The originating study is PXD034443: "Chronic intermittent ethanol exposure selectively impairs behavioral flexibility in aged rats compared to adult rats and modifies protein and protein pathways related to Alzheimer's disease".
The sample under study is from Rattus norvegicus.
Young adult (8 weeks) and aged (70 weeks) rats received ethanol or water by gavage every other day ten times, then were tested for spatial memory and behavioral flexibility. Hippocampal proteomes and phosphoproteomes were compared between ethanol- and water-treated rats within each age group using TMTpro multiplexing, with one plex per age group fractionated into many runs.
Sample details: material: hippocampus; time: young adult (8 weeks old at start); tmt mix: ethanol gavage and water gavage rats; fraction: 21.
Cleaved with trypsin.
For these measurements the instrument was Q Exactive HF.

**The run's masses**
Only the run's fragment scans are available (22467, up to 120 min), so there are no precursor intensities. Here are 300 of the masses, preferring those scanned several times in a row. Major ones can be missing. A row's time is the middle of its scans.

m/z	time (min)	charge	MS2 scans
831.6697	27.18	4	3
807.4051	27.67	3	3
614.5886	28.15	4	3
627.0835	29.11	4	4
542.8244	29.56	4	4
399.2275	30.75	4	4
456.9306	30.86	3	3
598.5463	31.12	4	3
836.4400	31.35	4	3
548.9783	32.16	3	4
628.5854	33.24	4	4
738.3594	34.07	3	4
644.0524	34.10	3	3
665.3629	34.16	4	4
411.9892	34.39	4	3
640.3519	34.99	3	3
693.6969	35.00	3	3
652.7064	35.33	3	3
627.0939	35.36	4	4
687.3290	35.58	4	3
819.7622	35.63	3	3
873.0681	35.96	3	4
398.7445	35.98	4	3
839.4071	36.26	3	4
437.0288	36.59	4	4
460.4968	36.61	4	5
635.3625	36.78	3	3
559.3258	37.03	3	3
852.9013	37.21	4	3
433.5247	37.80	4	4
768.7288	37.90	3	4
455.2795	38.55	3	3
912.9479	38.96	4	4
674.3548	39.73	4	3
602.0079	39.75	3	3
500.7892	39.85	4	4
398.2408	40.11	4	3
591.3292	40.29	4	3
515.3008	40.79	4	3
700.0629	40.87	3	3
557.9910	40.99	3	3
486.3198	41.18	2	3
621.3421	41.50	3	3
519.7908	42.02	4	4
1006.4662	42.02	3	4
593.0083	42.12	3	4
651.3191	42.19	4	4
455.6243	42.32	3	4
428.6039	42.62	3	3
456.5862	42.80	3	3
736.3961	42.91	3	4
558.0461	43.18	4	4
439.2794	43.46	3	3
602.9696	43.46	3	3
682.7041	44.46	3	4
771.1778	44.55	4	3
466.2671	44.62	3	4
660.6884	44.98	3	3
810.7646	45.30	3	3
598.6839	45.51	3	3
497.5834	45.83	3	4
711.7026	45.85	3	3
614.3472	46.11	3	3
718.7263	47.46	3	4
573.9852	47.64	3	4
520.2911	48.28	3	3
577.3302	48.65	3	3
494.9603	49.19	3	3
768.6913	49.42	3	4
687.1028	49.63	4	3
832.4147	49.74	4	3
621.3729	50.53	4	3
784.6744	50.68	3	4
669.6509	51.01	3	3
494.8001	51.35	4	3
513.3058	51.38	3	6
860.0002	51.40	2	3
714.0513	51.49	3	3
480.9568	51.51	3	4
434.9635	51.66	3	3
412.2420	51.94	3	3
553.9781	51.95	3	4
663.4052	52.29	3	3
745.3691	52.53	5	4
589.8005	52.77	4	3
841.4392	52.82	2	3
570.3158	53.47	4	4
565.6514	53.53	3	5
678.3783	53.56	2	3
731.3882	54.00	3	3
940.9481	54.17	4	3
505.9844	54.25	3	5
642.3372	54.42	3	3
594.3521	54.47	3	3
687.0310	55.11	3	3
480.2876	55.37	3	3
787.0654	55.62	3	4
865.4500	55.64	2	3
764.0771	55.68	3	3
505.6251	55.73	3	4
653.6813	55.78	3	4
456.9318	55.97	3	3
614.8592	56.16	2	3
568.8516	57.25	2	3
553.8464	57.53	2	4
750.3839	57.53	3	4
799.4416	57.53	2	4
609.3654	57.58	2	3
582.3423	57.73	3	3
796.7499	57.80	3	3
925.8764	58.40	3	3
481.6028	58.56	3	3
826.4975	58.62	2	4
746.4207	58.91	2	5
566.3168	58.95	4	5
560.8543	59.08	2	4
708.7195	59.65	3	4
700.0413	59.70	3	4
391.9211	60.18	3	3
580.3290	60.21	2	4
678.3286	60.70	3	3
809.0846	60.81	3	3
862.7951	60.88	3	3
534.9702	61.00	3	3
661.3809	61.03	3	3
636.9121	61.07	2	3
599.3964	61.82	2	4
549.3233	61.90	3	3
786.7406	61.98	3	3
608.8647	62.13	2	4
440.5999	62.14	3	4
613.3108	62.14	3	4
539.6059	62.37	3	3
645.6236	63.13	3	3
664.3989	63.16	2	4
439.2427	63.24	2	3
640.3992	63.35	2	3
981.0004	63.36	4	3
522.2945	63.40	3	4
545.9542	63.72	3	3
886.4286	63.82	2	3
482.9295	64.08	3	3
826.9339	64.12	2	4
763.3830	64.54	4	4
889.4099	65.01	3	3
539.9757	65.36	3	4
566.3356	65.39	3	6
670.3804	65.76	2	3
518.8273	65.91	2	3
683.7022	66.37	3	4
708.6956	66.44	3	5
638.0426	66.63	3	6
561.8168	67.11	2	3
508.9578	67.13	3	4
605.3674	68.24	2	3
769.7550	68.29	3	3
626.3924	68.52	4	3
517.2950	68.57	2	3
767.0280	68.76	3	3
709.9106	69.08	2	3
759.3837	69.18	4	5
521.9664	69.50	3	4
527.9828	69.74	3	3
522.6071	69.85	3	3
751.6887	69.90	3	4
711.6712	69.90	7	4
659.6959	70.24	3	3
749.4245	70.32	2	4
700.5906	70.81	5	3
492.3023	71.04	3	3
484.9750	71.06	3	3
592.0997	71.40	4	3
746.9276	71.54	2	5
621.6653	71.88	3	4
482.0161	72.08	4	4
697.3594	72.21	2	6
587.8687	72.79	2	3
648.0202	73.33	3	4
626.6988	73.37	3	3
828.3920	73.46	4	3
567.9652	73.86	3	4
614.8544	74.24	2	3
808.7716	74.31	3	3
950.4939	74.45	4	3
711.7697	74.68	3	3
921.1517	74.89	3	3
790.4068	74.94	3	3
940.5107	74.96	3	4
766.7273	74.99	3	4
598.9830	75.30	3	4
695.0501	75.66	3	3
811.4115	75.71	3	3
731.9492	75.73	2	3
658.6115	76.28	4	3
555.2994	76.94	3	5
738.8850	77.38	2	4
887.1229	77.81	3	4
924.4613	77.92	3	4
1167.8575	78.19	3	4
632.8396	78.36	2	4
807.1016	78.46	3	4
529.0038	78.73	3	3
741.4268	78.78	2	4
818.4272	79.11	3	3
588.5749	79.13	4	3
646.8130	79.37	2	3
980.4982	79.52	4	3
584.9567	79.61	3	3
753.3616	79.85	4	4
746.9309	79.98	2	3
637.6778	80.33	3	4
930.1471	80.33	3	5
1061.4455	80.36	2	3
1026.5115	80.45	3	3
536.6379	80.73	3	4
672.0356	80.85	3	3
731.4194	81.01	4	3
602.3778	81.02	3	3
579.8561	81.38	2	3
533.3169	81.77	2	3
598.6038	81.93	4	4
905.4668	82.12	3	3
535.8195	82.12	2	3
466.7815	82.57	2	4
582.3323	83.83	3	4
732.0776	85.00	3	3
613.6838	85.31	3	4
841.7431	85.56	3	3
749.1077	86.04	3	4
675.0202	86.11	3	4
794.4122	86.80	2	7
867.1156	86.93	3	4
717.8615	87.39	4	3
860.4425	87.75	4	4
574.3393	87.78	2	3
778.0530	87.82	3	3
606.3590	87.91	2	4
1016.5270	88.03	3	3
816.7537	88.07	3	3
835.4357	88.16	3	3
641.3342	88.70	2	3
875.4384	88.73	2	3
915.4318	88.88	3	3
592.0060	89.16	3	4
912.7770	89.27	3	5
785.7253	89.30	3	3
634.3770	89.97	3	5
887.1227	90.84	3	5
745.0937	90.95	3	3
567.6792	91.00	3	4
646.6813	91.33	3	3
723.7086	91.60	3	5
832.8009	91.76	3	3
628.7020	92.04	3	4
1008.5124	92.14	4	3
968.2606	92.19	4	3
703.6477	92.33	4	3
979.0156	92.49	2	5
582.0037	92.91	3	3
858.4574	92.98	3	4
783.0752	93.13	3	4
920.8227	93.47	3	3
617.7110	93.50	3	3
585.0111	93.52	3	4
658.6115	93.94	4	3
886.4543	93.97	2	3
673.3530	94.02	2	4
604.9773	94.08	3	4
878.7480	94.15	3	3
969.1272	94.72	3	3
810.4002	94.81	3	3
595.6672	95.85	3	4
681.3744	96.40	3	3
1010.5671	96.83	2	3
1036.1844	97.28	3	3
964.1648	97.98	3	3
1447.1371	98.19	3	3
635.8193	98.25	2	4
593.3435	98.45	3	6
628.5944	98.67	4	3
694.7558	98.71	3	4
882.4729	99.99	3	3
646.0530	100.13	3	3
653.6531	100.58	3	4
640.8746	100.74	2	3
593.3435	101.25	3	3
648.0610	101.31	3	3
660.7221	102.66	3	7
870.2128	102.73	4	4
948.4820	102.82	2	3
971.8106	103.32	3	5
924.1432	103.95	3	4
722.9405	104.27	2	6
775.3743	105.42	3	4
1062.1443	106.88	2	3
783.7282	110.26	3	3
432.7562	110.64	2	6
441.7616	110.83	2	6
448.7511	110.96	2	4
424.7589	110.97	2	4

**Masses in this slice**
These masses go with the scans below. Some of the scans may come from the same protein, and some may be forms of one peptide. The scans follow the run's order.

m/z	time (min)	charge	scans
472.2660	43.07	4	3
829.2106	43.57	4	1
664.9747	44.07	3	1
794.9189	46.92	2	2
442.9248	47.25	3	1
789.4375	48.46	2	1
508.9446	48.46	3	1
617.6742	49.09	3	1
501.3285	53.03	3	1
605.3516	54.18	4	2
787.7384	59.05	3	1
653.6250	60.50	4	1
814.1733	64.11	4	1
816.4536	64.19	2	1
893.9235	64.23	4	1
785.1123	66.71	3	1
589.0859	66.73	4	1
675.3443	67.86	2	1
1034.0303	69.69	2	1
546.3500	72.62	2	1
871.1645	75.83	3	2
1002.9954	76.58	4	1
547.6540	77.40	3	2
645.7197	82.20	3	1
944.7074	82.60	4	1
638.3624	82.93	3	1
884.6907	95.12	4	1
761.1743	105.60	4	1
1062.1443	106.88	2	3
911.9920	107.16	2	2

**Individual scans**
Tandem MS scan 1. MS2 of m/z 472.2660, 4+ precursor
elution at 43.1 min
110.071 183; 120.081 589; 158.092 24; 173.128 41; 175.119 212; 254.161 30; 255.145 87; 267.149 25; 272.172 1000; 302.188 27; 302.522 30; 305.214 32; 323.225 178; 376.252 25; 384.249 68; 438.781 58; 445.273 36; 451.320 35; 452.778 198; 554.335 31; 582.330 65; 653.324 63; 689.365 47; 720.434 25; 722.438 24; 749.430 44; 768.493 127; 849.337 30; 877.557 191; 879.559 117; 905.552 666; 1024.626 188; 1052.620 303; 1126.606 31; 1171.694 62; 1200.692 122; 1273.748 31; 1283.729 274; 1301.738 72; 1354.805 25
Candidate peptides: no peptide assigned

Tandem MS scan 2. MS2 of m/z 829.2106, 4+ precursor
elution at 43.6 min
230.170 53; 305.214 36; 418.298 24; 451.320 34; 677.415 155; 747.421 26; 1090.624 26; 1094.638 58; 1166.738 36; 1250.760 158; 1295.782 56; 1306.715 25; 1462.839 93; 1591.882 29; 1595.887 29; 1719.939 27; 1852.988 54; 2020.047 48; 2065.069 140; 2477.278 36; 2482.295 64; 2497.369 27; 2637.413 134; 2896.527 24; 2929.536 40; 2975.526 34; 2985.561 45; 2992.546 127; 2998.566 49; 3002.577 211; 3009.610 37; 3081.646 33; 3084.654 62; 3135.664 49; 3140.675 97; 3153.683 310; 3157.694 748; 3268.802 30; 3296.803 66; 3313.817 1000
Candidate peptides: not identified

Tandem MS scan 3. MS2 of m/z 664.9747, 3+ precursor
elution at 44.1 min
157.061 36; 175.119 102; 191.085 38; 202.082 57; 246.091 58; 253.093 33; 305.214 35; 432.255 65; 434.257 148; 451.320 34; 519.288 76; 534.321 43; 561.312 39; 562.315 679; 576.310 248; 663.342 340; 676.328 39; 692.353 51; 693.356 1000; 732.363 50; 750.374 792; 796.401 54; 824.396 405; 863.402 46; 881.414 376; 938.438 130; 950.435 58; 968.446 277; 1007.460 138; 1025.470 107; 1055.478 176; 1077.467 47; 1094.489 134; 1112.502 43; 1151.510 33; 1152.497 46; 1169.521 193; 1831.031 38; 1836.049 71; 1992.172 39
Candidate peptides:
  (+304.21)-EQMMNSSMSSGSGSLR: firm
Source protein: Disks large homolog 3 (Dlg3, Q62936)
Identified fragments: 175.119 y1; 202.082 int NS; 246.091 int MN; 305.214 whole tag; 432.255 y4; 434.257 b1; 519.288 y5; 534.321 a2; 562.315 b2; 576.310 y6; 663.342 y7; 676.328 b3-NH3; 693.356 b3; 732.363 y8-H2O; 750.374 y8; 796.401 a4; 824.396 b4; 863.402 y9-H2O; 881.414 y9; 938.438 b5; 950.435 y10-H2O; 968.446 y10; 1007.460 b6-H2O; 1025.470 b6; 1055.478 y11; 1094.489 b7-H2O; 1112.502 b7; 1151.510 y12-H2O; 1152.497 y12-NH3; 1169.521 y12

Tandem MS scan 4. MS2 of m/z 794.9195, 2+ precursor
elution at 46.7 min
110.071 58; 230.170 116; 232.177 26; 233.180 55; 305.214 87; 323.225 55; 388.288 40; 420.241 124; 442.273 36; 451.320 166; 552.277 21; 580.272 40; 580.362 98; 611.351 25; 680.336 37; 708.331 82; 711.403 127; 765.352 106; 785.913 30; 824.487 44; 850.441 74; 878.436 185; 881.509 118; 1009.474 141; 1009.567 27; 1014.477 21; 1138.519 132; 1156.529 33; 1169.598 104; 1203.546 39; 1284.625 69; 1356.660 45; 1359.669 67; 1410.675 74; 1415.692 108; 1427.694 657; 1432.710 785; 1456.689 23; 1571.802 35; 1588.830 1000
Candidate peptides:
  (+304.21)-DC(+57.02)QGLMEK(+304.21): firm
Source protein: 3',5'-cyclic-AMP phosphodiesterase 4B (Pde4b, P14646)
Identified fragments: 305.214 whole tag; 420.241 b1; 451.320 y1; 552.277 a2; 580.272 b2; 580.362 y2; 680.336 a3; 708.331 b3; 711.403 y3; 765.352 b4; 785.913 precursor-H2O^2; 824.487 y4; 850.441 a5; 878.436 b5; 881.509 y5; 1009.474 b6; 1009.567 y6; 1138.519 b7; 1169.598 y7; 1588.830 precursor

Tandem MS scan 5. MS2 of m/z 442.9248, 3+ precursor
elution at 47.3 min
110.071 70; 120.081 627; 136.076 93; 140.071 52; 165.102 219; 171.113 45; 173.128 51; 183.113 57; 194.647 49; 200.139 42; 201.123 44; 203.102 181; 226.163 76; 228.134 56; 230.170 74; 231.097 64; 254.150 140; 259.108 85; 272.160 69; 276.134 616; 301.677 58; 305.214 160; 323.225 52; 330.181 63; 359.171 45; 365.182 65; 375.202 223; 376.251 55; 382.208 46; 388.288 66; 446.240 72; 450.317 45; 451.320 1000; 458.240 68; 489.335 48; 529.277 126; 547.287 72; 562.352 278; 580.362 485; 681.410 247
Candidate peptides:
  FQVATVTEK(+304.21): firm
Source protein: Proteasome subunit beta type-4 (Psmb4, G3V8U9)
Identified fragments: 120.081 imm. F; 171.113 int VA; 173.128 int TV-CO; 183.113 int TV-H2O; 200.139 int QV-CO; 201.123 int TV; 203.102 int TE-CO; 226.163 y1^2; 228.134 int QV; 231.097 int TE; 254.150 int VAT-H2O; 259.108 b2-NH3; 272.160 int VAT; 276.134 b2; 305.214 whole tag; 375.202 b3; 446.240 b4; 451.320 y1; 529.277 b5-H2O; 547.287 b5; 562.352 y2-H2O; 580.362 y2; 681.410 y3

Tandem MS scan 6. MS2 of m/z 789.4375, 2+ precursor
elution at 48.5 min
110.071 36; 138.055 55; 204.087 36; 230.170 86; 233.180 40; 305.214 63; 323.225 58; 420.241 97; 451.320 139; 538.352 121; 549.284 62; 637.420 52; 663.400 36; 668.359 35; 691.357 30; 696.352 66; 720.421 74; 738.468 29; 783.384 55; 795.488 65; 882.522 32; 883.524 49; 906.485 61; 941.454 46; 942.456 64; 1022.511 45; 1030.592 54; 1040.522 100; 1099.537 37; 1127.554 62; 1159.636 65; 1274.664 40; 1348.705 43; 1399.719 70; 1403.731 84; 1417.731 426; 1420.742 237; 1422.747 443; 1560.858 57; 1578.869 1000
Candidate peptides:
  (+304.21)-DEFSGTVSK(+304.21): firm
Source protein: Stonin-2 (Ston2, D4AB66)
Identified fragments: 305.214 whole tag; 420.241 b1; 451.320 y1; 538.352 y2; 549.284 b2; 637.420 y3; 668.359 a3; 696.352 b3; 738.468 y4; 783.384 b4; 795.488 y5; 882.522 y6; 941.454 b6; 1022.511 b7-H2O; 1040.522 b7; 1127.554 b8

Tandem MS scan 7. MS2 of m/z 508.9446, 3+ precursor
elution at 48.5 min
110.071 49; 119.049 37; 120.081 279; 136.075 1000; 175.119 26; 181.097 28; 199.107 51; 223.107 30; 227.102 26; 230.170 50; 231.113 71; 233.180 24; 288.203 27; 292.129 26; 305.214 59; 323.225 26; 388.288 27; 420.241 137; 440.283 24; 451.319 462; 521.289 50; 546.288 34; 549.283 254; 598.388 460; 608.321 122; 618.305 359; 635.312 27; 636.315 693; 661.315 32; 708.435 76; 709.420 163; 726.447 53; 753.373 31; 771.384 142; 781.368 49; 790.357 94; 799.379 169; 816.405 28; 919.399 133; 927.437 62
Candidate peptides:
  (+304.21)-DESYQFK(+304.21): firm
Source protein: Protein rogdi homolog (Rogdi, Q4V7D2)
Identified fragments: 120.081 imm. F; 136.075 imm. Y; 292.129 int YQ; 305.214 whole tag; 420.241 b1; 451.319 y1; 521.289 a2; 549.283 b2; 598.388 y2; 608.321 a3; 618.305 b3-H2O; 636.315 b3; 708.435 y3-H2O; 709.420 y3-NH3; 726.447 y3; 771.384 a4; 781.368 b4-H2O; 799.379 b4; 927.437 b5

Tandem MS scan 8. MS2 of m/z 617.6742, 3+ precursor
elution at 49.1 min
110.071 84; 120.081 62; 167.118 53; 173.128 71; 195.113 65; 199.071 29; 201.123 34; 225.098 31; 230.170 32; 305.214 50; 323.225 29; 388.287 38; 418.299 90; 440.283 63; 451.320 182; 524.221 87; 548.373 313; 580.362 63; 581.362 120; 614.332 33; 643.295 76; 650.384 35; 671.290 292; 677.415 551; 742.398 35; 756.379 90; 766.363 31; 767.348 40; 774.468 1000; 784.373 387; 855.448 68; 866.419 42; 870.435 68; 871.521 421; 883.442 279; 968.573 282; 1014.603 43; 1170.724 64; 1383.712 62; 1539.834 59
Candidate peptides:
  HSQNGFIVPPPPEK(+304.21): firm
Source protein: Sorting nexin-1 (Snx1, Q99N27)
Identified fragments: 110.071 imm. H; 120.081 imm. F; 167.118 int PP-CO; 195.113 int PP; 225.098 b2; 305.214 whole tag; 451.320 y1; 524.221 b5; 580.362 y2; 643.295 a6; 671.290 b6; 677.415 y3; 756.379 a7; 766.363 b7-H2O; 767.348 b7-NH3; 774.468 y4; 784.373 b7; 855.448 a8; 866.419 b8-NH3; 871.521 y5; 883.442 b8; 968.573 y6

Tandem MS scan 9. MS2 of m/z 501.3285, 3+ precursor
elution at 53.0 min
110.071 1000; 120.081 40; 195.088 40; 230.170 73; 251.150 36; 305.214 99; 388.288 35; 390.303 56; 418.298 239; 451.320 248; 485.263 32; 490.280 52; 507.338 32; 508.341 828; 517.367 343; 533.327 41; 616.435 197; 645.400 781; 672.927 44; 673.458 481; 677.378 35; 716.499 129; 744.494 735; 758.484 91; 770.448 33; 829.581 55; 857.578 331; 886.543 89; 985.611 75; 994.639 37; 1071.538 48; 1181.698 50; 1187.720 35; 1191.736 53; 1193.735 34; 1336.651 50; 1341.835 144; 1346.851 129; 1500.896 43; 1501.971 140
Candidate peptides:
  (+304.21)-LVVGALHGK(+304.21): firm
Source protein: COMM domain-containing protein 5 (Commd5, Q9ERR2)
Identified fragments: 110.071 imm. H; 195.088 int HG; 251.150 int LH; 305.214 whole tag; 390.303 a1; 418.298 b1; 451.320 y1; 508.341 y2; 517.367 b2; 616.435 b3; 645.400 y3; 673.458 b4; 716.499 a5; 744.494 b5; 758.484 y4; 829.581 a6; 857.578 b6; 886.543 y6; 985.611 y7; 994.639 b7; 1501.971 precursor

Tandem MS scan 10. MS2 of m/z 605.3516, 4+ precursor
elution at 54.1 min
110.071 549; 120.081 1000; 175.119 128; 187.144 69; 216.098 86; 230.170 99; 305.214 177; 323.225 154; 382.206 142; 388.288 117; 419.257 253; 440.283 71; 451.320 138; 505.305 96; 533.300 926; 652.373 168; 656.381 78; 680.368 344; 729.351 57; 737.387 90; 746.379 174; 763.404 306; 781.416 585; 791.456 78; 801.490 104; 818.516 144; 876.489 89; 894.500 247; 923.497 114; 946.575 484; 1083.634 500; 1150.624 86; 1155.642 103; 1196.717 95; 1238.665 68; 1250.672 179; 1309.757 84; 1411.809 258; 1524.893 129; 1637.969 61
Candidate peptides:
  (+304.21)-NNFTLLTNLHGAPNK(+304.21)R: firm
Source protein: 3',5'-cyclic-AMP phosphodiesterase 4B (Pde4b, P14646)
Identified fragments: 110.071 imm. H; 120.081 imm. F; 175.119 y1; 216.098 int TN; 305.214 whole tag; 419.257 b1; 505.305 a2; 533.300 b2; 652.373 a3; 680.368 b3; 763.404 b4-H2O; 781.416 b4; 801.490 y4-NH3; 818.516 y4; 876.489 b5-H2O; 894.500 b5; 946.575 y6; 1083.634 y7; 1196.717 y8; 1411.809 y10; 1524.893 y11; 1637.969 y12

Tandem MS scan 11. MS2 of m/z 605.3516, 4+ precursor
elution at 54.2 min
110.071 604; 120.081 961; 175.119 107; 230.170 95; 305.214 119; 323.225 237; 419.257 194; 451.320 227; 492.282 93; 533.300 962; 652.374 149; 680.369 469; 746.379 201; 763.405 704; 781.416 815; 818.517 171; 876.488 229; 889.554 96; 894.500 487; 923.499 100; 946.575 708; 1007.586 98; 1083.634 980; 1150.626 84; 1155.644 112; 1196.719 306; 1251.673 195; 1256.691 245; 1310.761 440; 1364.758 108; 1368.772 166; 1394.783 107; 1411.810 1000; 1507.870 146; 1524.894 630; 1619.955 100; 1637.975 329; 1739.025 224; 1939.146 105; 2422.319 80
The same precursor as scan 10 and at about the same time. Recurring here: that scan's y1, y4, y6, y7, y8, y10, y11 and y12.
Candidate peptides:
  (+304.21)-NNFTLLTNLHGAPNK(+304.21)R: firm
Source protein: 3',5'-cyclic-AMP phosphodiesterase 4B (Pde4b, P14646)
Identified fragments: 110.071 imm. H; 120.081 imm. F; 175.119 y1; 305.214 whole tag; 419.257 b1; 533.300 b2; 652.374 a3; 680.369 b3; 763.405 b4-H2O; 781.416 b4; 818.517 y4; 876.488 b5-H2O; 889.554 y5; 894.500 b5; 946.575 y6; 1007.586 b6; 1083.634 y7; 1196.719 y8; 1310.761 y9; 1394.783 y10-NH3; 1411.810 y10; 1507.870 y11-NH3; 1524.894 y11; 1619.955 y12-H2O; 1637.975 y12; 1739.025 y13

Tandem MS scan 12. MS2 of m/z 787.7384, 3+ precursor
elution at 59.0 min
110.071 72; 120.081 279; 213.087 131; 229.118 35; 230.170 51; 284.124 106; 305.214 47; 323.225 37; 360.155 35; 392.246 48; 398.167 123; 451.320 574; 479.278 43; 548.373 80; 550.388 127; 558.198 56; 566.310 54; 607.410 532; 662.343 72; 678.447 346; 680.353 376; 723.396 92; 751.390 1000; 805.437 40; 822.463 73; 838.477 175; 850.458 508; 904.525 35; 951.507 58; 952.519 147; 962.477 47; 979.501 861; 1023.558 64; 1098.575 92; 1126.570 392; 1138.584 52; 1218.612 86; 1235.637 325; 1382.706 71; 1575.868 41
Candidate peptides:
  (+304.21)-SSSNAVEFPDANC(+57.02)AGVK(+304.21): firm
Source protein: Leucine zipper protein 1 (Luzp1, Q9ESV1)
Identified fragments: 120.081 imm. F; 213.087 int PD; 229.118 int VE; 284.124 int PDA; 305.214 whole tag; 360.155 int FPD; 392.246 b1; 398.167 int PDAN; 451.320 y1; 479.278 b2; 550.388 y2; 558.198 int PDANC(+57.02); 566.310 b3; 607.410 y3; 662.343 b4-H2O; 678.447 y4; 680.353 b4; 723.396 a5; 751.390 b5; 822.463 a6; 838.477 y5; 850.458 b6; 951.507 a7; 952.519 y6; 962.477 b7-NH3; 979.501 b7; 1023.558 y7; 1098.575 a8; 1126.570 b8; 1138.584 y8; 1218.612 y9-NH3; 1235.637 y9; 1382.706 y10

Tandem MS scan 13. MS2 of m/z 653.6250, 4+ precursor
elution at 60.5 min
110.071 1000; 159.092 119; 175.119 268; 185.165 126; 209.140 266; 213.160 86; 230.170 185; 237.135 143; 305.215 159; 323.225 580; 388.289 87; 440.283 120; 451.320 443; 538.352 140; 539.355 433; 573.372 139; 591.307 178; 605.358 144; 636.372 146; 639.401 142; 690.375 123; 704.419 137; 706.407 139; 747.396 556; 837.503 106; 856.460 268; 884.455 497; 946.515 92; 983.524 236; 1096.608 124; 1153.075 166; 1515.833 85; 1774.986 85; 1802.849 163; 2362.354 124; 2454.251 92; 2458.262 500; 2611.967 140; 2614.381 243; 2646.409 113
Candidate peptides:
  (+304.21)-LC(+57.02)LTVYQLHTLQPTSTK(+304.21): tentative
Source protein: Protein rogdi homolog (Rogdi, Q4V7D2), if the peptide is right
Identified fragments: 110.071 imm. H; 305.215 whole tag; 451.320 y1; 639.401 y3; 706.407 y10-H2O^2; 837.503 y5; 1515.833 b10-H2O; 1774.986 b12

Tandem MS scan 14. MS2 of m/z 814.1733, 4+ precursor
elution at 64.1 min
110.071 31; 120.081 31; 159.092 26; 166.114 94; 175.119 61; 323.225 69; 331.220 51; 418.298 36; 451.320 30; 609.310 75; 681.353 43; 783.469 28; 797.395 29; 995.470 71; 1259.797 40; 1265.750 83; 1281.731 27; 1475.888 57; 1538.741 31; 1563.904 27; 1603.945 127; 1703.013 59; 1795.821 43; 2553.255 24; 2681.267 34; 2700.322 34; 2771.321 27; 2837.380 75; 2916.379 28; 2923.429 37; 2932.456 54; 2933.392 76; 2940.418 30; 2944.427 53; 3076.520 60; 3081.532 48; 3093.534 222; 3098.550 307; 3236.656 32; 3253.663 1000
Candidate peptides: no peptide assigned

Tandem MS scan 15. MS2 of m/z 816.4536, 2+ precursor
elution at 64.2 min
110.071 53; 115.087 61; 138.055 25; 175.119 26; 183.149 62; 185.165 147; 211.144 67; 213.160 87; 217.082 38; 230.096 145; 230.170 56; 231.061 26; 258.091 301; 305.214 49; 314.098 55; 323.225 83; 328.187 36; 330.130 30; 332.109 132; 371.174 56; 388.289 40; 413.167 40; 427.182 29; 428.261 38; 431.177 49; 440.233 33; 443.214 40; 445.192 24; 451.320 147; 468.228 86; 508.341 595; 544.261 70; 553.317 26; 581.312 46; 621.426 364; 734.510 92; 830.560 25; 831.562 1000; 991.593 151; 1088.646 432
Candidate peptides:
  IVDDTPC(+57.02)PLLGK(+304.21): firm
Source protein: Choline transporter-like protein 2 (Slc44a2, B4F795)
Identified fragments: 183.149 int PL-CO; 185.165 a2; 211.144 int PL; 213.160 b2; 217.082 int DT; 230.096 int PC(+57.02)-CO; 231.061 int DD; 258.091 int PC(+57.02); 305.214 whole tag; 314.098 int DDT-H2O; 328.187 b3; 330.130 int VDD; 332.109 int DDT; 371.174 int C(+57.02)PL; 431.177 int VDDT; 443.214 b4; 451.320 y1; 468.228 int PC(+57.02)PL; 508.341 y2; 544.261 b5; 581.312 int PC(+57.02)PLL; 621.426 y3; 734.510 y4; 831.562 y5; 991.593 y6; 1088.646 y7

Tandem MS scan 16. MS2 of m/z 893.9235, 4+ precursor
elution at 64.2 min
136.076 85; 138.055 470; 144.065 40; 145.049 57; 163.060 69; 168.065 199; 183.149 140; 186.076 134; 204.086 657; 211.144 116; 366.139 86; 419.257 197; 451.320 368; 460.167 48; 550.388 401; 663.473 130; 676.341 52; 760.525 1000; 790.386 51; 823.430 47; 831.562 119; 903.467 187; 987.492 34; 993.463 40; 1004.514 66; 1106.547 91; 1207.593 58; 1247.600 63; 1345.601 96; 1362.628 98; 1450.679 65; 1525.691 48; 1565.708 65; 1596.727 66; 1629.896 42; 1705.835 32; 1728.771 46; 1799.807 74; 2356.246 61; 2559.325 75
Candidate peptides:
  (+304.21)-NPC(+57.02)N(+1216.42)ITNEDYAPLVK(+304.21): good
Source protein: ADP-ribosyl cyclase/cyclic ADP-ribose hydrolase 1 (Cd38, Q64244)
Identified fragments: 136.076 imm. Y; 138.055 oxonium HexNAc fragment; 144.065 oxonium HexNAc fragment; 168.065 oxonium HexNAc-2H2O; 183.149 int PL-CO; 186.076 oxonium HexNAc-H2O; 204.086 oxonium HexNAc; 211.144 int PL; 366.139 oxonium HexHexNAc; 419.257 b1; 451.320 y1; 460.167 int TNED; 550.388 y2; 663.473 y3; 676.341 b3; 760.525 y4; 790.386 b4; 831.562 y5; 903.467 b5; 987.492 b6-NH3; 1004.514 b6; 1247.600 b8; 1345.601 b9-NH3; 1362.628 b9; 1525.691 b10; 1596.727 b11; 2356.246 Y0; 2559.325 Y1

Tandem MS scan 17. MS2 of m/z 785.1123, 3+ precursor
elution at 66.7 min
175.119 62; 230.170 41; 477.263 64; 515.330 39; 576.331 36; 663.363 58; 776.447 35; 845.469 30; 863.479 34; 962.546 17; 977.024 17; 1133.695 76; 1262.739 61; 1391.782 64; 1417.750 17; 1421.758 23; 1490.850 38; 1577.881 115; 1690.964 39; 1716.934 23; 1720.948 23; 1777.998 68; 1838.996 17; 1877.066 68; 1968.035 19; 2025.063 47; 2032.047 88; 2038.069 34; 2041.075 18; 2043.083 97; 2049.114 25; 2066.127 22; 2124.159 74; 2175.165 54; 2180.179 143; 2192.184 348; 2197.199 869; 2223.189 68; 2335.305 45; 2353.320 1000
Candidate peptides:
  (+304.21)-GDVSISVEEGK(+304.21)ENLLR: firm
Source protein: Bifunctional glutamate/proline--tRNA ligase (Eprs1, A0A8I6GJ92)
Identified fragments: 175.119 y1; 477.263 b2; 515.330 y4; 576.331 b3; 663.363 b4; 776.447 b5; 845.469 b6-H2O; 863.479 b6; 962.546 b7; 977.024 b13^2; 1133.695 y7; 1262.739 y8; 1391.782 y9; 1490.850 y10; 1577.881 y11; 1690.964 y12; 1777.998 y13; 1838.996 b12; 1877.066 y14; 2049.114 b14-NH3; 2066.127 b14; 2353.320 precursor

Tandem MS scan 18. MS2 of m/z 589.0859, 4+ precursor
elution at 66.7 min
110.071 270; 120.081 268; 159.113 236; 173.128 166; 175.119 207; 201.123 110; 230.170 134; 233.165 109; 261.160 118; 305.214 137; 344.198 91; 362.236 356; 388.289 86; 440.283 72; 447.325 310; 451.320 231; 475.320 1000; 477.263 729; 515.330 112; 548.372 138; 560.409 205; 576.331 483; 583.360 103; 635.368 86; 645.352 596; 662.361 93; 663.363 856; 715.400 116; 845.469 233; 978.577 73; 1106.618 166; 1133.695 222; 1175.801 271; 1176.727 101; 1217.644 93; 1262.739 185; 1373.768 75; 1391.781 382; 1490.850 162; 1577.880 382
Same neutral mass as scan 17, at another charge and at about the same time. Shared peaks include that scan's b4, y1, y4, y7, y8, y9, y10 and y11.
Candidate peptides:
  (+304.21)-GDVSISVEEGK(+304.21)ENLLR: firm
Source protein: Bifunctional glutamate/proline--tRNA ligase (Eprs1, A0A8I6GJ92)
Identified fragments: 173.128 int SI-CO; 175.119 y1; 201.123 int SI; 305.214 whole tag; 362.236 b1; 477.263 b2; 515.330 y4; 576.331 b3; 635.368 a4; 645.352 b4-H2O; 663.363 b4; 845.469 b6-H2O; 1133.695 y7; 1262.739 y8; 1373.768 y9-H2O; 1391.781 y9; 1490.850 y10; 1577.880 y11

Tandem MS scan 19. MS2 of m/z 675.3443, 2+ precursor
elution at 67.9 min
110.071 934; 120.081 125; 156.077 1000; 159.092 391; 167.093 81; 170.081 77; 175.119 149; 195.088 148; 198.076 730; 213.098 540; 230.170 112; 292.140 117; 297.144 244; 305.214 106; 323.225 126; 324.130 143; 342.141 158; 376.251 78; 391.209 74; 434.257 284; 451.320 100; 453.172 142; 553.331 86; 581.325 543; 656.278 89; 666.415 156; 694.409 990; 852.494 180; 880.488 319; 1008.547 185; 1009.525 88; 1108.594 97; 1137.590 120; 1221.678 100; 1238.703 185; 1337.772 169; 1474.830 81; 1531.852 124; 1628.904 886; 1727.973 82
Candidate peptides:
  (+304.21)-EFLWQEGH: firm
Source protein: Bifunctional glutamate/proline--tRNA ligase (Eprs1, A0A8I6GJ92)
Identified fragments: 110.071 imm. H; 120.081 imm. F; 156.077 y1; 159.092 imm. W; 195.088 y2-H2O; 213.098 y2; 305.214 whole tag; 324.130 y3-H2O; 342.141 y3; 434.257 b1; 453.172 y4-NH3; 553.331 a2; 581.325 b2; 656.278 y5; 666.415 a3; 694.409 b3; 852.494 a4; 880.488 b4; 1008.547 b5; 1137.590 b6

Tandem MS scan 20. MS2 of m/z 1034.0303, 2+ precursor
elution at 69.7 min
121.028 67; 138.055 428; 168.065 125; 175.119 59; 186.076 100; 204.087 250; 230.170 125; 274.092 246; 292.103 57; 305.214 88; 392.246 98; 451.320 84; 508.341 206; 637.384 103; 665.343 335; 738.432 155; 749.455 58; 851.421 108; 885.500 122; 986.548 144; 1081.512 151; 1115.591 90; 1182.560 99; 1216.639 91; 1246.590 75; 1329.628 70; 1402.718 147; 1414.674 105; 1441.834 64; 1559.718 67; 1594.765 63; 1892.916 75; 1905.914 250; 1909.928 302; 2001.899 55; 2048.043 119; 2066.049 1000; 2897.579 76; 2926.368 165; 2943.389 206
Candidate peptides:
  (+304.21)-STGDWTETFTEGK(+304.21): firm
Source protein: Reticulon-3 (Rtn3, Q6RJR6)
Identified fragments: 305.214 whole tag; 392.246 b1; 451.320 y1; 508.341 y2; 637.384 y3; 665.343 b4; 738.432 y4; 851.421 b5; 885.500 y5; 986.548 y6; 1081.512 b7; 1115.591 y7; 1182.560 b8; 1216.639 y8; 1329.628 b9; 1402.718 y9; 1559.718 b11

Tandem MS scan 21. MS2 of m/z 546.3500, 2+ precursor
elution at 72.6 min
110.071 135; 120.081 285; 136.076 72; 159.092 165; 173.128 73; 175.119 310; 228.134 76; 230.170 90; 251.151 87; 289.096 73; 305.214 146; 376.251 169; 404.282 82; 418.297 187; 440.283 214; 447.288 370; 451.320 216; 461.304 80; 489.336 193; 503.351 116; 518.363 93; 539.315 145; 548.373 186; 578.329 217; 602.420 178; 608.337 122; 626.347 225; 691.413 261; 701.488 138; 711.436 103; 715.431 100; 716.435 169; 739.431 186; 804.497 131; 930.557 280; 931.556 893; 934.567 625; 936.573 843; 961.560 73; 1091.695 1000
Candidate peptides:
  (+304.21)-AMAILLR: fair
  (+304.21)-MAALLLR: speculative
The evidence is split between these peptides.
Source protein: Double-stranded RNA-specific adenosine deaminase (Adar, P55266), if the peptide is right
Identified fragments (top candidate): 175.119 y1; 305.214 whole tag; 376.251 b1; 578.329 b3; 691.413 b4; 804.497 b5; 1091.695 precursor

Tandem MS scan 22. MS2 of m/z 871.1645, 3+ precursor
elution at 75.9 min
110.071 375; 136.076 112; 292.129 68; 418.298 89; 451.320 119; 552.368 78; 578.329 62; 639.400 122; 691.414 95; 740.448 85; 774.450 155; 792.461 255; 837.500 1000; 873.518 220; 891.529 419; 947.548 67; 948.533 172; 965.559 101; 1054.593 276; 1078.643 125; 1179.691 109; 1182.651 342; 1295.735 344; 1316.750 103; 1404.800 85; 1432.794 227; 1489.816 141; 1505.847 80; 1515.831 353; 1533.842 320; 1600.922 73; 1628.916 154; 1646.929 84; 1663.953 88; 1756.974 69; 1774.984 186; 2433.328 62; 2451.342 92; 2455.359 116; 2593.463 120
Candidate peptides:
  (+304.21)-LC(+57.02)LTVYQLHTLQPTSTK(+304.21): firm
Source protein: Protein rogdi homolog (Rogdi, Q4V7D2)
Identified fragments: 110.071 imm. H; 136.076 imm. Y; 292.129 int YQ; 418.298 b1; 451.320 y1; 552.368 y2; 578.329 b2; 639.400 y3; 691.414 b3; 740.448 y4; 774.450 b4-H2O; 792.461 b4; 837.500 y5; 873.518 b5-H2O; 891.529 b5; 947.548 y6-H2O; 948.533 y6-NH3; 965.559 y6; 1054.593 b6; 1078.643 y7; 1179.691 y8; 1182.651 b7; 1295.735 b8; 1316.750 y9; 1404.800 a9; 1432.794 b9; 1505.847 a10; 1515.831 b10-H2O; 1533.842 b10; 1628.916 b11-H2O; 1646.929 b11; 1756.974 b12-H2O; 1774.984 b12

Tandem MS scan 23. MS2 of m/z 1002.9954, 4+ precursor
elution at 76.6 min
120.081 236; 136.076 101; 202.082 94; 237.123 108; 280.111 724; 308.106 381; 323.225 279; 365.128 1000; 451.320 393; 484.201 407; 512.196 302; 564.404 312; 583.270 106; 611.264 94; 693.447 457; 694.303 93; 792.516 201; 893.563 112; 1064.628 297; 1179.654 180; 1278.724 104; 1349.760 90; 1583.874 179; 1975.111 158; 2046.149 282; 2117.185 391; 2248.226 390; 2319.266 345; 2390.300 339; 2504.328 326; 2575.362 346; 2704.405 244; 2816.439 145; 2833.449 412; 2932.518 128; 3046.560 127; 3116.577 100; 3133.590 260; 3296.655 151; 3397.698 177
Candidate peptides:
  (+304.21)-C(+57.02)FGFVTYSNVEEADAAMAASPHAVDGNTVELK(+304.21): good
Source protein: Heterogeneous nuclear ribonucleoprotein A0 (Hnrnpa0, A0ABK0LU98)
Identified fragments: 120.081 imm. F; 136.076 imm. Y; 451.320 y1; 564.404 y2; 693.447 y3; 792.516 y4; 893.563 y5; 1064.628 y7; 1179.654 y8; 1278.724 y9; 1349.760 y10; 1583.874 y12

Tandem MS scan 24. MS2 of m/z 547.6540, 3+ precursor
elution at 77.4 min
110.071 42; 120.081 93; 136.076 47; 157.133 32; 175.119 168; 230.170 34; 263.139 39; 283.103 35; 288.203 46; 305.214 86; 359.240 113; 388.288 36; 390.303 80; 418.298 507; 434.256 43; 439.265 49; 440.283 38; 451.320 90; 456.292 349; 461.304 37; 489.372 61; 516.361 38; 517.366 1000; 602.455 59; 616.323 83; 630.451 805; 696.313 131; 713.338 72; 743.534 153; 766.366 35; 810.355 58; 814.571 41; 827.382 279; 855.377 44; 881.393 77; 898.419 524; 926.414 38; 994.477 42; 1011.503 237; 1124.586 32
Candidate peptides:
  (+304.21)-LVILANN(-17.03)C(+57.02)PALR: fair
Source protein: Large ribosomal subunit protein eL30 (Rpl30, P62890), if the peptide is right
Identified fragments: 175.119 y1; 283.103 int ANN(-17.03); 288.203 y2; 305.214 whole tag; 359.240 y3; 390.303 a1; 418.298 b1; 439.265 y4-NH3; 456.292 y4; 489.372 a2; 517.366 b2; 602.455 a3; 616.323 y5; 630.451 b3; 696.313 y6-NH3; 713.338 y6; 743.534 b4; 810.355 y7-NH3; 814.571 b5; 827.382 y7; 881.393 y8-NH3; 898.419 y8; 994.477 y9-NH3; 1011.503 y9; 1124.586 y10

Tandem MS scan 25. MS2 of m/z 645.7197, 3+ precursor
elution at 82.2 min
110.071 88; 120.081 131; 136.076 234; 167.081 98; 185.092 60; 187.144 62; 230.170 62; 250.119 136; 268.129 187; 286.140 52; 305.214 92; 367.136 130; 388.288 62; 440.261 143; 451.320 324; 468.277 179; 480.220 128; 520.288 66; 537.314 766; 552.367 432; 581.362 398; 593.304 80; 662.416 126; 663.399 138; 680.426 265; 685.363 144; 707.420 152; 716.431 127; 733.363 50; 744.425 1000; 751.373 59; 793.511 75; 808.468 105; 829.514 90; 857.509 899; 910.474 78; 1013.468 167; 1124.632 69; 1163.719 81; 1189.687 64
Candidate peptides:
  (+304.21)-YLYLPSTLQTK(+304.21): firm
Source protein: Monocyte to macrophage differentiation-associated 2 (Mmd2, F7F9F5)
Identified fragments: 136.076 imm. Y; 167.081 int PS-H2O; 185.092 int PS; 268.129 int PST-H2O; 286.140 int PST; 305.214 whole tag; 451.320 y1; 468.277 b1; 552.367 y2; 581.362 b2; 662.416 y3-H2O; 663.399 y3-NH3; 680.426 y3; 716.431 a3; 744.425 b3; 793.511 y4; 829.514 a4; 857.509 b4; 1124.632 b7-H2O

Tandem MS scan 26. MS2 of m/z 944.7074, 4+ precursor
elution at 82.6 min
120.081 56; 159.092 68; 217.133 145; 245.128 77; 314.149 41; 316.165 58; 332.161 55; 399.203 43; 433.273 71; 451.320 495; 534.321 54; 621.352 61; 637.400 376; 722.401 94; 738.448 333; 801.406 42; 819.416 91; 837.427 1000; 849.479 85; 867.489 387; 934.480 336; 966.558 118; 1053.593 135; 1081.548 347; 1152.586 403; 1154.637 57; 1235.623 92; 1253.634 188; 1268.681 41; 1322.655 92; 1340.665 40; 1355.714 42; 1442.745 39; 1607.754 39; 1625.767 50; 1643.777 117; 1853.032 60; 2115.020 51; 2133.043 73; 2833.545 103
Candidate peptides:
  (+304.21)-QTSTDPFATSSTDPFSASSNSSNTSVETWK(+304.21): firm
Source protein: Epidermal growth factor receptor pathway substrate 15 (Eps15, A0A8I5YC99)
Identified fragments: 120.081 imm. F; 159.092 imm. W; 217.133 int PF-CO; 245.128 int PF; 314.149 int PFS-H2O; 316.165 int PFA; 332.161 int PFS; 433.273 b1; 451.320 y1; 534.321 b2; 621.352 b3; 637.400 y2; 722.401 b4; 738.448 y3; 819.416 b5-H2O; 837.427 b5; 849.479 y4-H2O; 867.489 y4; 934.480 b6; 966.558 y5; 1053.593 y6; 1081.548 b7; 1152.586 b8; 1154.637 y7; 1235.623 b9-H2O; 1253.634 b9; 1268.681 y8; 1322.655 b10-H2O; 1340.665 b10; 1355.714 y9; 1442.745 y10; 1625.767 b13-H2O; 1643.777 b13; 2133.043 y17

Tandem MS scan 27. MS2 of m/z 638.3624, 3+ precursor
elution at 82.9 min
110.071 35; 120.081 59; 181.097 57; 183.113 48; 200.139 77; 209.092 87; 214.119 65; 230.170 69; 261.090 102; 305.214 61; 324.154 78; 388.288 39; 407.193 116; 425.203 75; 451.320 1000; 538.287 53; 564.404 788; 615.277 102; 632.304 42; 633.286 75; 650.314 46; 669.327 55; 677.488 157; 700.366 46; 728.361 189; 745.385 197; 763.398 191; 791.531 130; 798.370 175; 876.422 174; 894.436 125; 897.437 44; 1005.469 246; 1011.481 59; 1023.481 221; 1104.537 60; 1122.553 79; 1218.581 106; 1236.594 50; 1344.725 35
Candidate peptides:
  QPPPETIMEVNLLK(+304.21): firm
Source protein: Disks large homolog 3 (Dlg3, Q62936)
Identified fragments: 209.092 b2-NH3; 214.119 int VN; 261.090 int ME; 305.214 whole tag; 324.154 int PPE; 425.203 int PPET; 451.320 y1; 538.287 int PPETI; 564.404 y2; 632.304 b6-H2O; 633.286 b6-NH3; 650.314 b6; 669.327 int PPETIM; 677.488 y3; 745.385 b7-H2O; 763.398 b7; 791.531 y4; 876.422 b8-H2O; 894.436 b8; 1005.469 b9-H2O; 1023.481 b9; 1104.537 b10-H2O; 1122.553 b10; 1218.581 b11-H2O; 1236.594 b11

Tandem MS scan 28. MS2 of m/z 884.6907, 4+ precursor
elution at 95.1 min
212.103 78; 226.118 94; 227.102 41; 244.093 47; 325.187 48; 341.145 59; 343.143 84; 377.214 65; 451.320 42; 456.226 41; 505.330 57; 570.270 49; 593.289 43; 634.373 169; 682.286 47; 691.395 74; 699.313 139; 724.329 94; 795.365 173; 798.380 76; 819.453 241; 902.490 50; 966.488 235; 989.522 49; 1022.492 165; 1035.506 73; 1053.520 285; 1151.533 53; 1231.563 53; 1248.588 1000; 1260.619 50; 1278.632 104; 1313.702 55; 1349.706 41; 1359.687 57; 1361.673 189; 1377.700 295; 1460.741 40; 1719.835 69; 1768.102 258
Candidate peptides:
  (+304.21)-SLEGQM(+15.99)SPQVPNMLNEVIPENLAMTDTTR: firm
Source protein: Reticulon-3 (Rtn3, Q6RJR6)
Identified fragments: 212.103 int PN; 226.118 int PQ; 227.102 int PE; 244.093 int NE; 325.187 int PQV; 341.145 int PEN; 343.143 int PNM; 377.214 y3; 456.226 int PNML; 505.330 b2; 570.270 int PNMLN; 593.289 y5; 634.373 b3; 691.395 b4; 699.313 int PNMLNE; 724.329 y6; 795.365 y7; 819.453 b5; 902.490 b6-CH4SO; 966.488 b6; 989.522 b7-CH4SO; 1022.492 y9; 1035.506 b7-H2O; 1053.520 b7; 1151.533 y10; 1231.563 y11-NH3; 1248.588 y11; 1260.619 b9-H2O; 1278.632 b9; 1313.702 b10-CH4SO; 1349.706 a10; 1359.687 b10-H2O; 1361.673 y12; 1377.700 b10; 1460.741 y13; 1719.835 b13

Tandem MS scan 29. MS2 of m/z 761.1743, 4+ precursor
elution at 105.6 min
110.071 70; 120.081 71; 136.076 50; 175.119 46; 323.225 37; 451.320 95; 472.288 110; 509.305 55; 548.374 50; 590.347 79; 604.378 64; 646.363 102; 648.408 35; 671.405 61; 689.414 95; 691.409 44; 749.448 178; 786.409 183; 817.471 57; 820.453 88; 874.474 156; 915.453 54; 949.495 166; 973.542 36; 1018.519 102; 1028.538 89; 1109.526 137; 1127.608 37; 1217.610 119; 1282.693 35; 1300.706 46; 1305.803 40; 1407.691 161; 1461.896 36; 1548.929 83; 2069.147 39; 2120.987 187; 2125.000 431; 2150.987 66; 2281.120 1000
Candidate peptides:
  (+304.21)-N(+0.98)GIVQTGELTVVLDGLVIEPEAVTNR: good
Source protein: NEDD4-like E3 ubiquitin-protein ligase WWP1 (Wwp1, F7FIK1)
Identified fragments: 175.119 y1; 590.347 b3; 671.405 b4-H2O; 689.414 b4; 786.409 y7; 817.471 b5; 915.453 y8; 1028.538 y9; 1127.608 y10; 1300.706 b10-H2O

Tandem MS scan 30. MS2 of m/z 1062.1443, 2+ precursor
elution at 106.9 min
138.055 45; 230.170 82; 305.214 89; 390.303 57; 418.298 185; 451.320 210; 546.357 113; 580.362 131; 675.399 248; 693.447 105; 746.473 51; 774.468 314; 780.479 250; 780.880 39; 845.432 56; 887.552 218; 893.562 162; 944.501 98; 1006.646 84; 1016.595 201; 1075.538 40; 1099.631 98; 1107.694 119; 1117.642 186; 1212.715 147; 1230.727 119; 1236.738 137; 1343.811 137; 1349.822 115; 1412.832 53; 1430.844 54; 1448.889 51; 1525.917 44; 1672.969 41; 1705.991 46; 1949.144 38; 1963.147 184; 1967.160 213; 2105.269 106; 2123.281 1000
Candidate peptides:
  (+304.21)-LQEVIETLLSLEK(+304.21): firm
Source protein: 26S proteasome non-ATPase regulatory subunit 12 (Psmd12, Q5XIC6)
Identified fragments: 305.214 whole tag; 390.303 a1; 418.298 b1; 451.320 y1; 546.357 b2; 580.362 y2; 675.399 b3; 693.447 y3; 746.473 a4; 774.468 b4; 780.479 y4; 887.552 b5; 893.562 y5; 1006.646 y6; 1016.595 b6; 1099.631 b7-H2O; 1107.694 y7; 1117.642 b7; 1212.715 b8-H2O; 1230.727 b8; 1236.738 y8; 1343.811 b9; 1349.822 y9; 1412.832 b10-H2O; 1430.844 b10; 1448.889 y10; 1525.917 b11-H2O; 1672.969 b12; 1705.991 y12; 2123.281 precursor

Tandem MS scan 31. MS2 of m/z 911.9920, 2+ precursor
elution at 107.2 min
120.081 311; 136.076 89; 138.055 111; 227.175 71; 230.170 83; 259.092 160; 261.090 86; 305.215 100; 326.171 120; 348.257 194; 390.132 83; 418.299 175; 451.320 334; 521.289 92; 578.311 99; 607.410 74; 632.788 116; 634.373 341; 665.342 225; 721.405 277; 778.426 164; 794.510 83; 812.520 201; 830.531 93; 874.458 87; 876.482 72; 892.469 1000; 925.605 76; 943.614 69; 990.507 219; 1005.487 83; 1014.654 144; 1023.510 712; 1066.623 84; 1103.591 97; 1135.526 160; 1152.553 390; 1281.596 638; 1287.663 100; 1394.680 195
Candidate peptides:
  (+304.21)-SELSGNMEELILAL: firm
Source protein: Annexin (Anxa7, F7F6D1)
Identified fragments: 227.175 int LI; 259.092 int EE; 261.090 int ME; 305.215 whole tag; 390.132 int MEE; 521.289 b2; 634.373 b3; 721.405 b4; 778.426 b5; 874.458 b6-H2O; 892.469 b6; 1023.510 b7; 1135.526 b8-NH3; 1152.553 b8; 1281.596 b9; 1394.680 b10

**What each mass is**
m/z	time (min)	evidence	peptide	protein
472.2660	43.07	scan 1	unknown	-
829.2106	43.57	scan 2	unknown	-
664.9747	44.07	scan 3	(+304.21)-EQMMNSSMSSGSGSLR	Dlg3
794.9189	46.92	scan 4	(+304.21)-DC(+57.02)QGLMEK(+304.21)	Pde4b
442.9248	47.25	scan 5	FQVATVTEK(+304.21)	Psmb4
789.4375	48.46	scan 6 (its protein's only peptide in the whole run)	(+304.21)-DEFSGTVSK(+304.21)	Ston2 (rests on one peptide)
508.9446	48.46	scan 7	(+304.21)-DESYQFK(+304.21)	Rogdi
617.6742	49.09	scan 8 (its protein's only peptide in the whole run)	HSQNGFIVPPPPEK(+304.21)	Snx1 (rests on one peptide)
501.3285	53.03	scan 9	(+304.21)-LVVGALHGK(+304.21)	Commd5
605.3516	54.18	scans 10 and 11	(+304.21)-NNFTLLTNLHGAPNK(+304.21)R	Pde4b
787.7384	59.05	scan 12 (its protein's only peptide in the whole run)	(+304.21)-SSSNAVEFPDANC(+57.02)AGVK(+304.21)	Luzp1 (rests on one peptide)
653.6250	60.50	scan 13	(+304.21)-LC(+57.02)LTVYQLHTLQPTSTK(+304.21) (uncertain)	Rogdi, if the peptide is right
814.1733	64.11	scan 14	unknown	-
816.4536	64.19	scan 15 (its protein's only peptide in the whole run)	IVDDTPC(+57.02)PLLGK(+304.21)	Slc44a2 (rests on one peptide)
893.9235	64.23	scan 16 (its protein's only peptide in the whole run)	(+304.21)-NPC(+57.02)N(+1216.42)ITNEDYAPLVK(+304.21)	Cd38 (rests on one peptide)
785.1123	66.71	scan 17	(+304.21)-GDVSISVEEGK(+304.21)ENLLR	Eprs1
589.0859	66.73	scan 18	(+304.21)-GDVSISVEEGK(+304.21)ENLLR	Eprs1
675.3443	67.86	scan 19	(+304.21)-EFLWQEGH	Eprs1
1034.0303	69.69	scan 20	(+304.21)-STGDWTETFTEGK(+304.21)	Rtn3
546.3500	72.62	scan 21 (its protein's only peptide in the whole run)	(+304.21)-AMAILLR (uncertain)	Adar, if the peptide is right (rests on one peptide)
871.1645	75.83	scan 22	(+304.21)-LC(+57.02)LTVYQLHTLQPTSTK(+304.21)	Rogdi
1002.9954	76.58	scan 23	(+304.21)-C(+57.02)FGFVTYSNVEEADAAMAASPHAVDGNTVELK(+304.21)	Hnrnpa0
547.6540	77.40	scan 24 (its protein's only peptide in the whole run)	(+304.21)-LVILANN(-17.03)C(+57.02)PALR (uncertain)	Rpl30, if the peptide is right (rests on one peptide)
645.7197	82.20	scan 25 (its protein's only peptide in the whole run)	(+304.21)-YLYLPSTLQTK(+304.21)	Mmd2 (rests on one peptide)
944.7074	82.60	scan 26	(+304.21)-QTSTDPFATSSTDPFSASSNSSNTSVETWK(+304.21)	Eps15
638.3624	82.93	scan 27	QPPPETIMEVNLLK(+304.21)	Dlg3
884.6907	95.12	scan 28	(+304.21)-SLEGQM(+15.99)SPQVPNMLNEVIPENLAMTDTTR	Rtn3
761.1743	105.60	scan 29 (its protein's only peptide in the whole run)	(+304.21)-N(+0.98)GIVQTGELTVVLDGLVIEPEAVTNR	Wwp1 (rests on one peptide)
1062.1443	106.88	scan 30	(+304.21)-LQEVIETLLSLEK(+304.21)	Psmd12
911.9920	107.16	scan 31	(+304.21)-SELSGNMEELILAL	Anxa7

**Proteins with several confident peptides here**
- Scans 3 and 27: 2 peptides of Disks large homolog 3 (Dlg3, Q62936). These scans cover residues 236-249 and 500-515 of its 849 residues.
- Scans 4, 10 and 11: 2 peptides of 3',5'-cyclic-AMP phosphodiesterase 4B (Pde4b, P14646). These scans cover residues 181-196 and 670-677 of its 736 residues.
- Scans 7 and 22: 2 peptides of Protein rogdi homolog (Rogdi, Q4V7D2). These scans cover residues 131-137 and 199-215 of its 287 residues. Scan 13 may belong here too.
- Scans 17, 18 and 19: 2 peptides of Bifunctional glutamate/proline--tRNA ligase (Eprs1, A0A8I6GJ92). These scans cover residues 26-41 and 1173-1180 of its 1519 residues.
- Scans 20 and 28: 2 peptides of Reticulon-3 (Rtn3, Q6RJR6). These scans cover residues 366-378 and 508-536 of its 940 residues.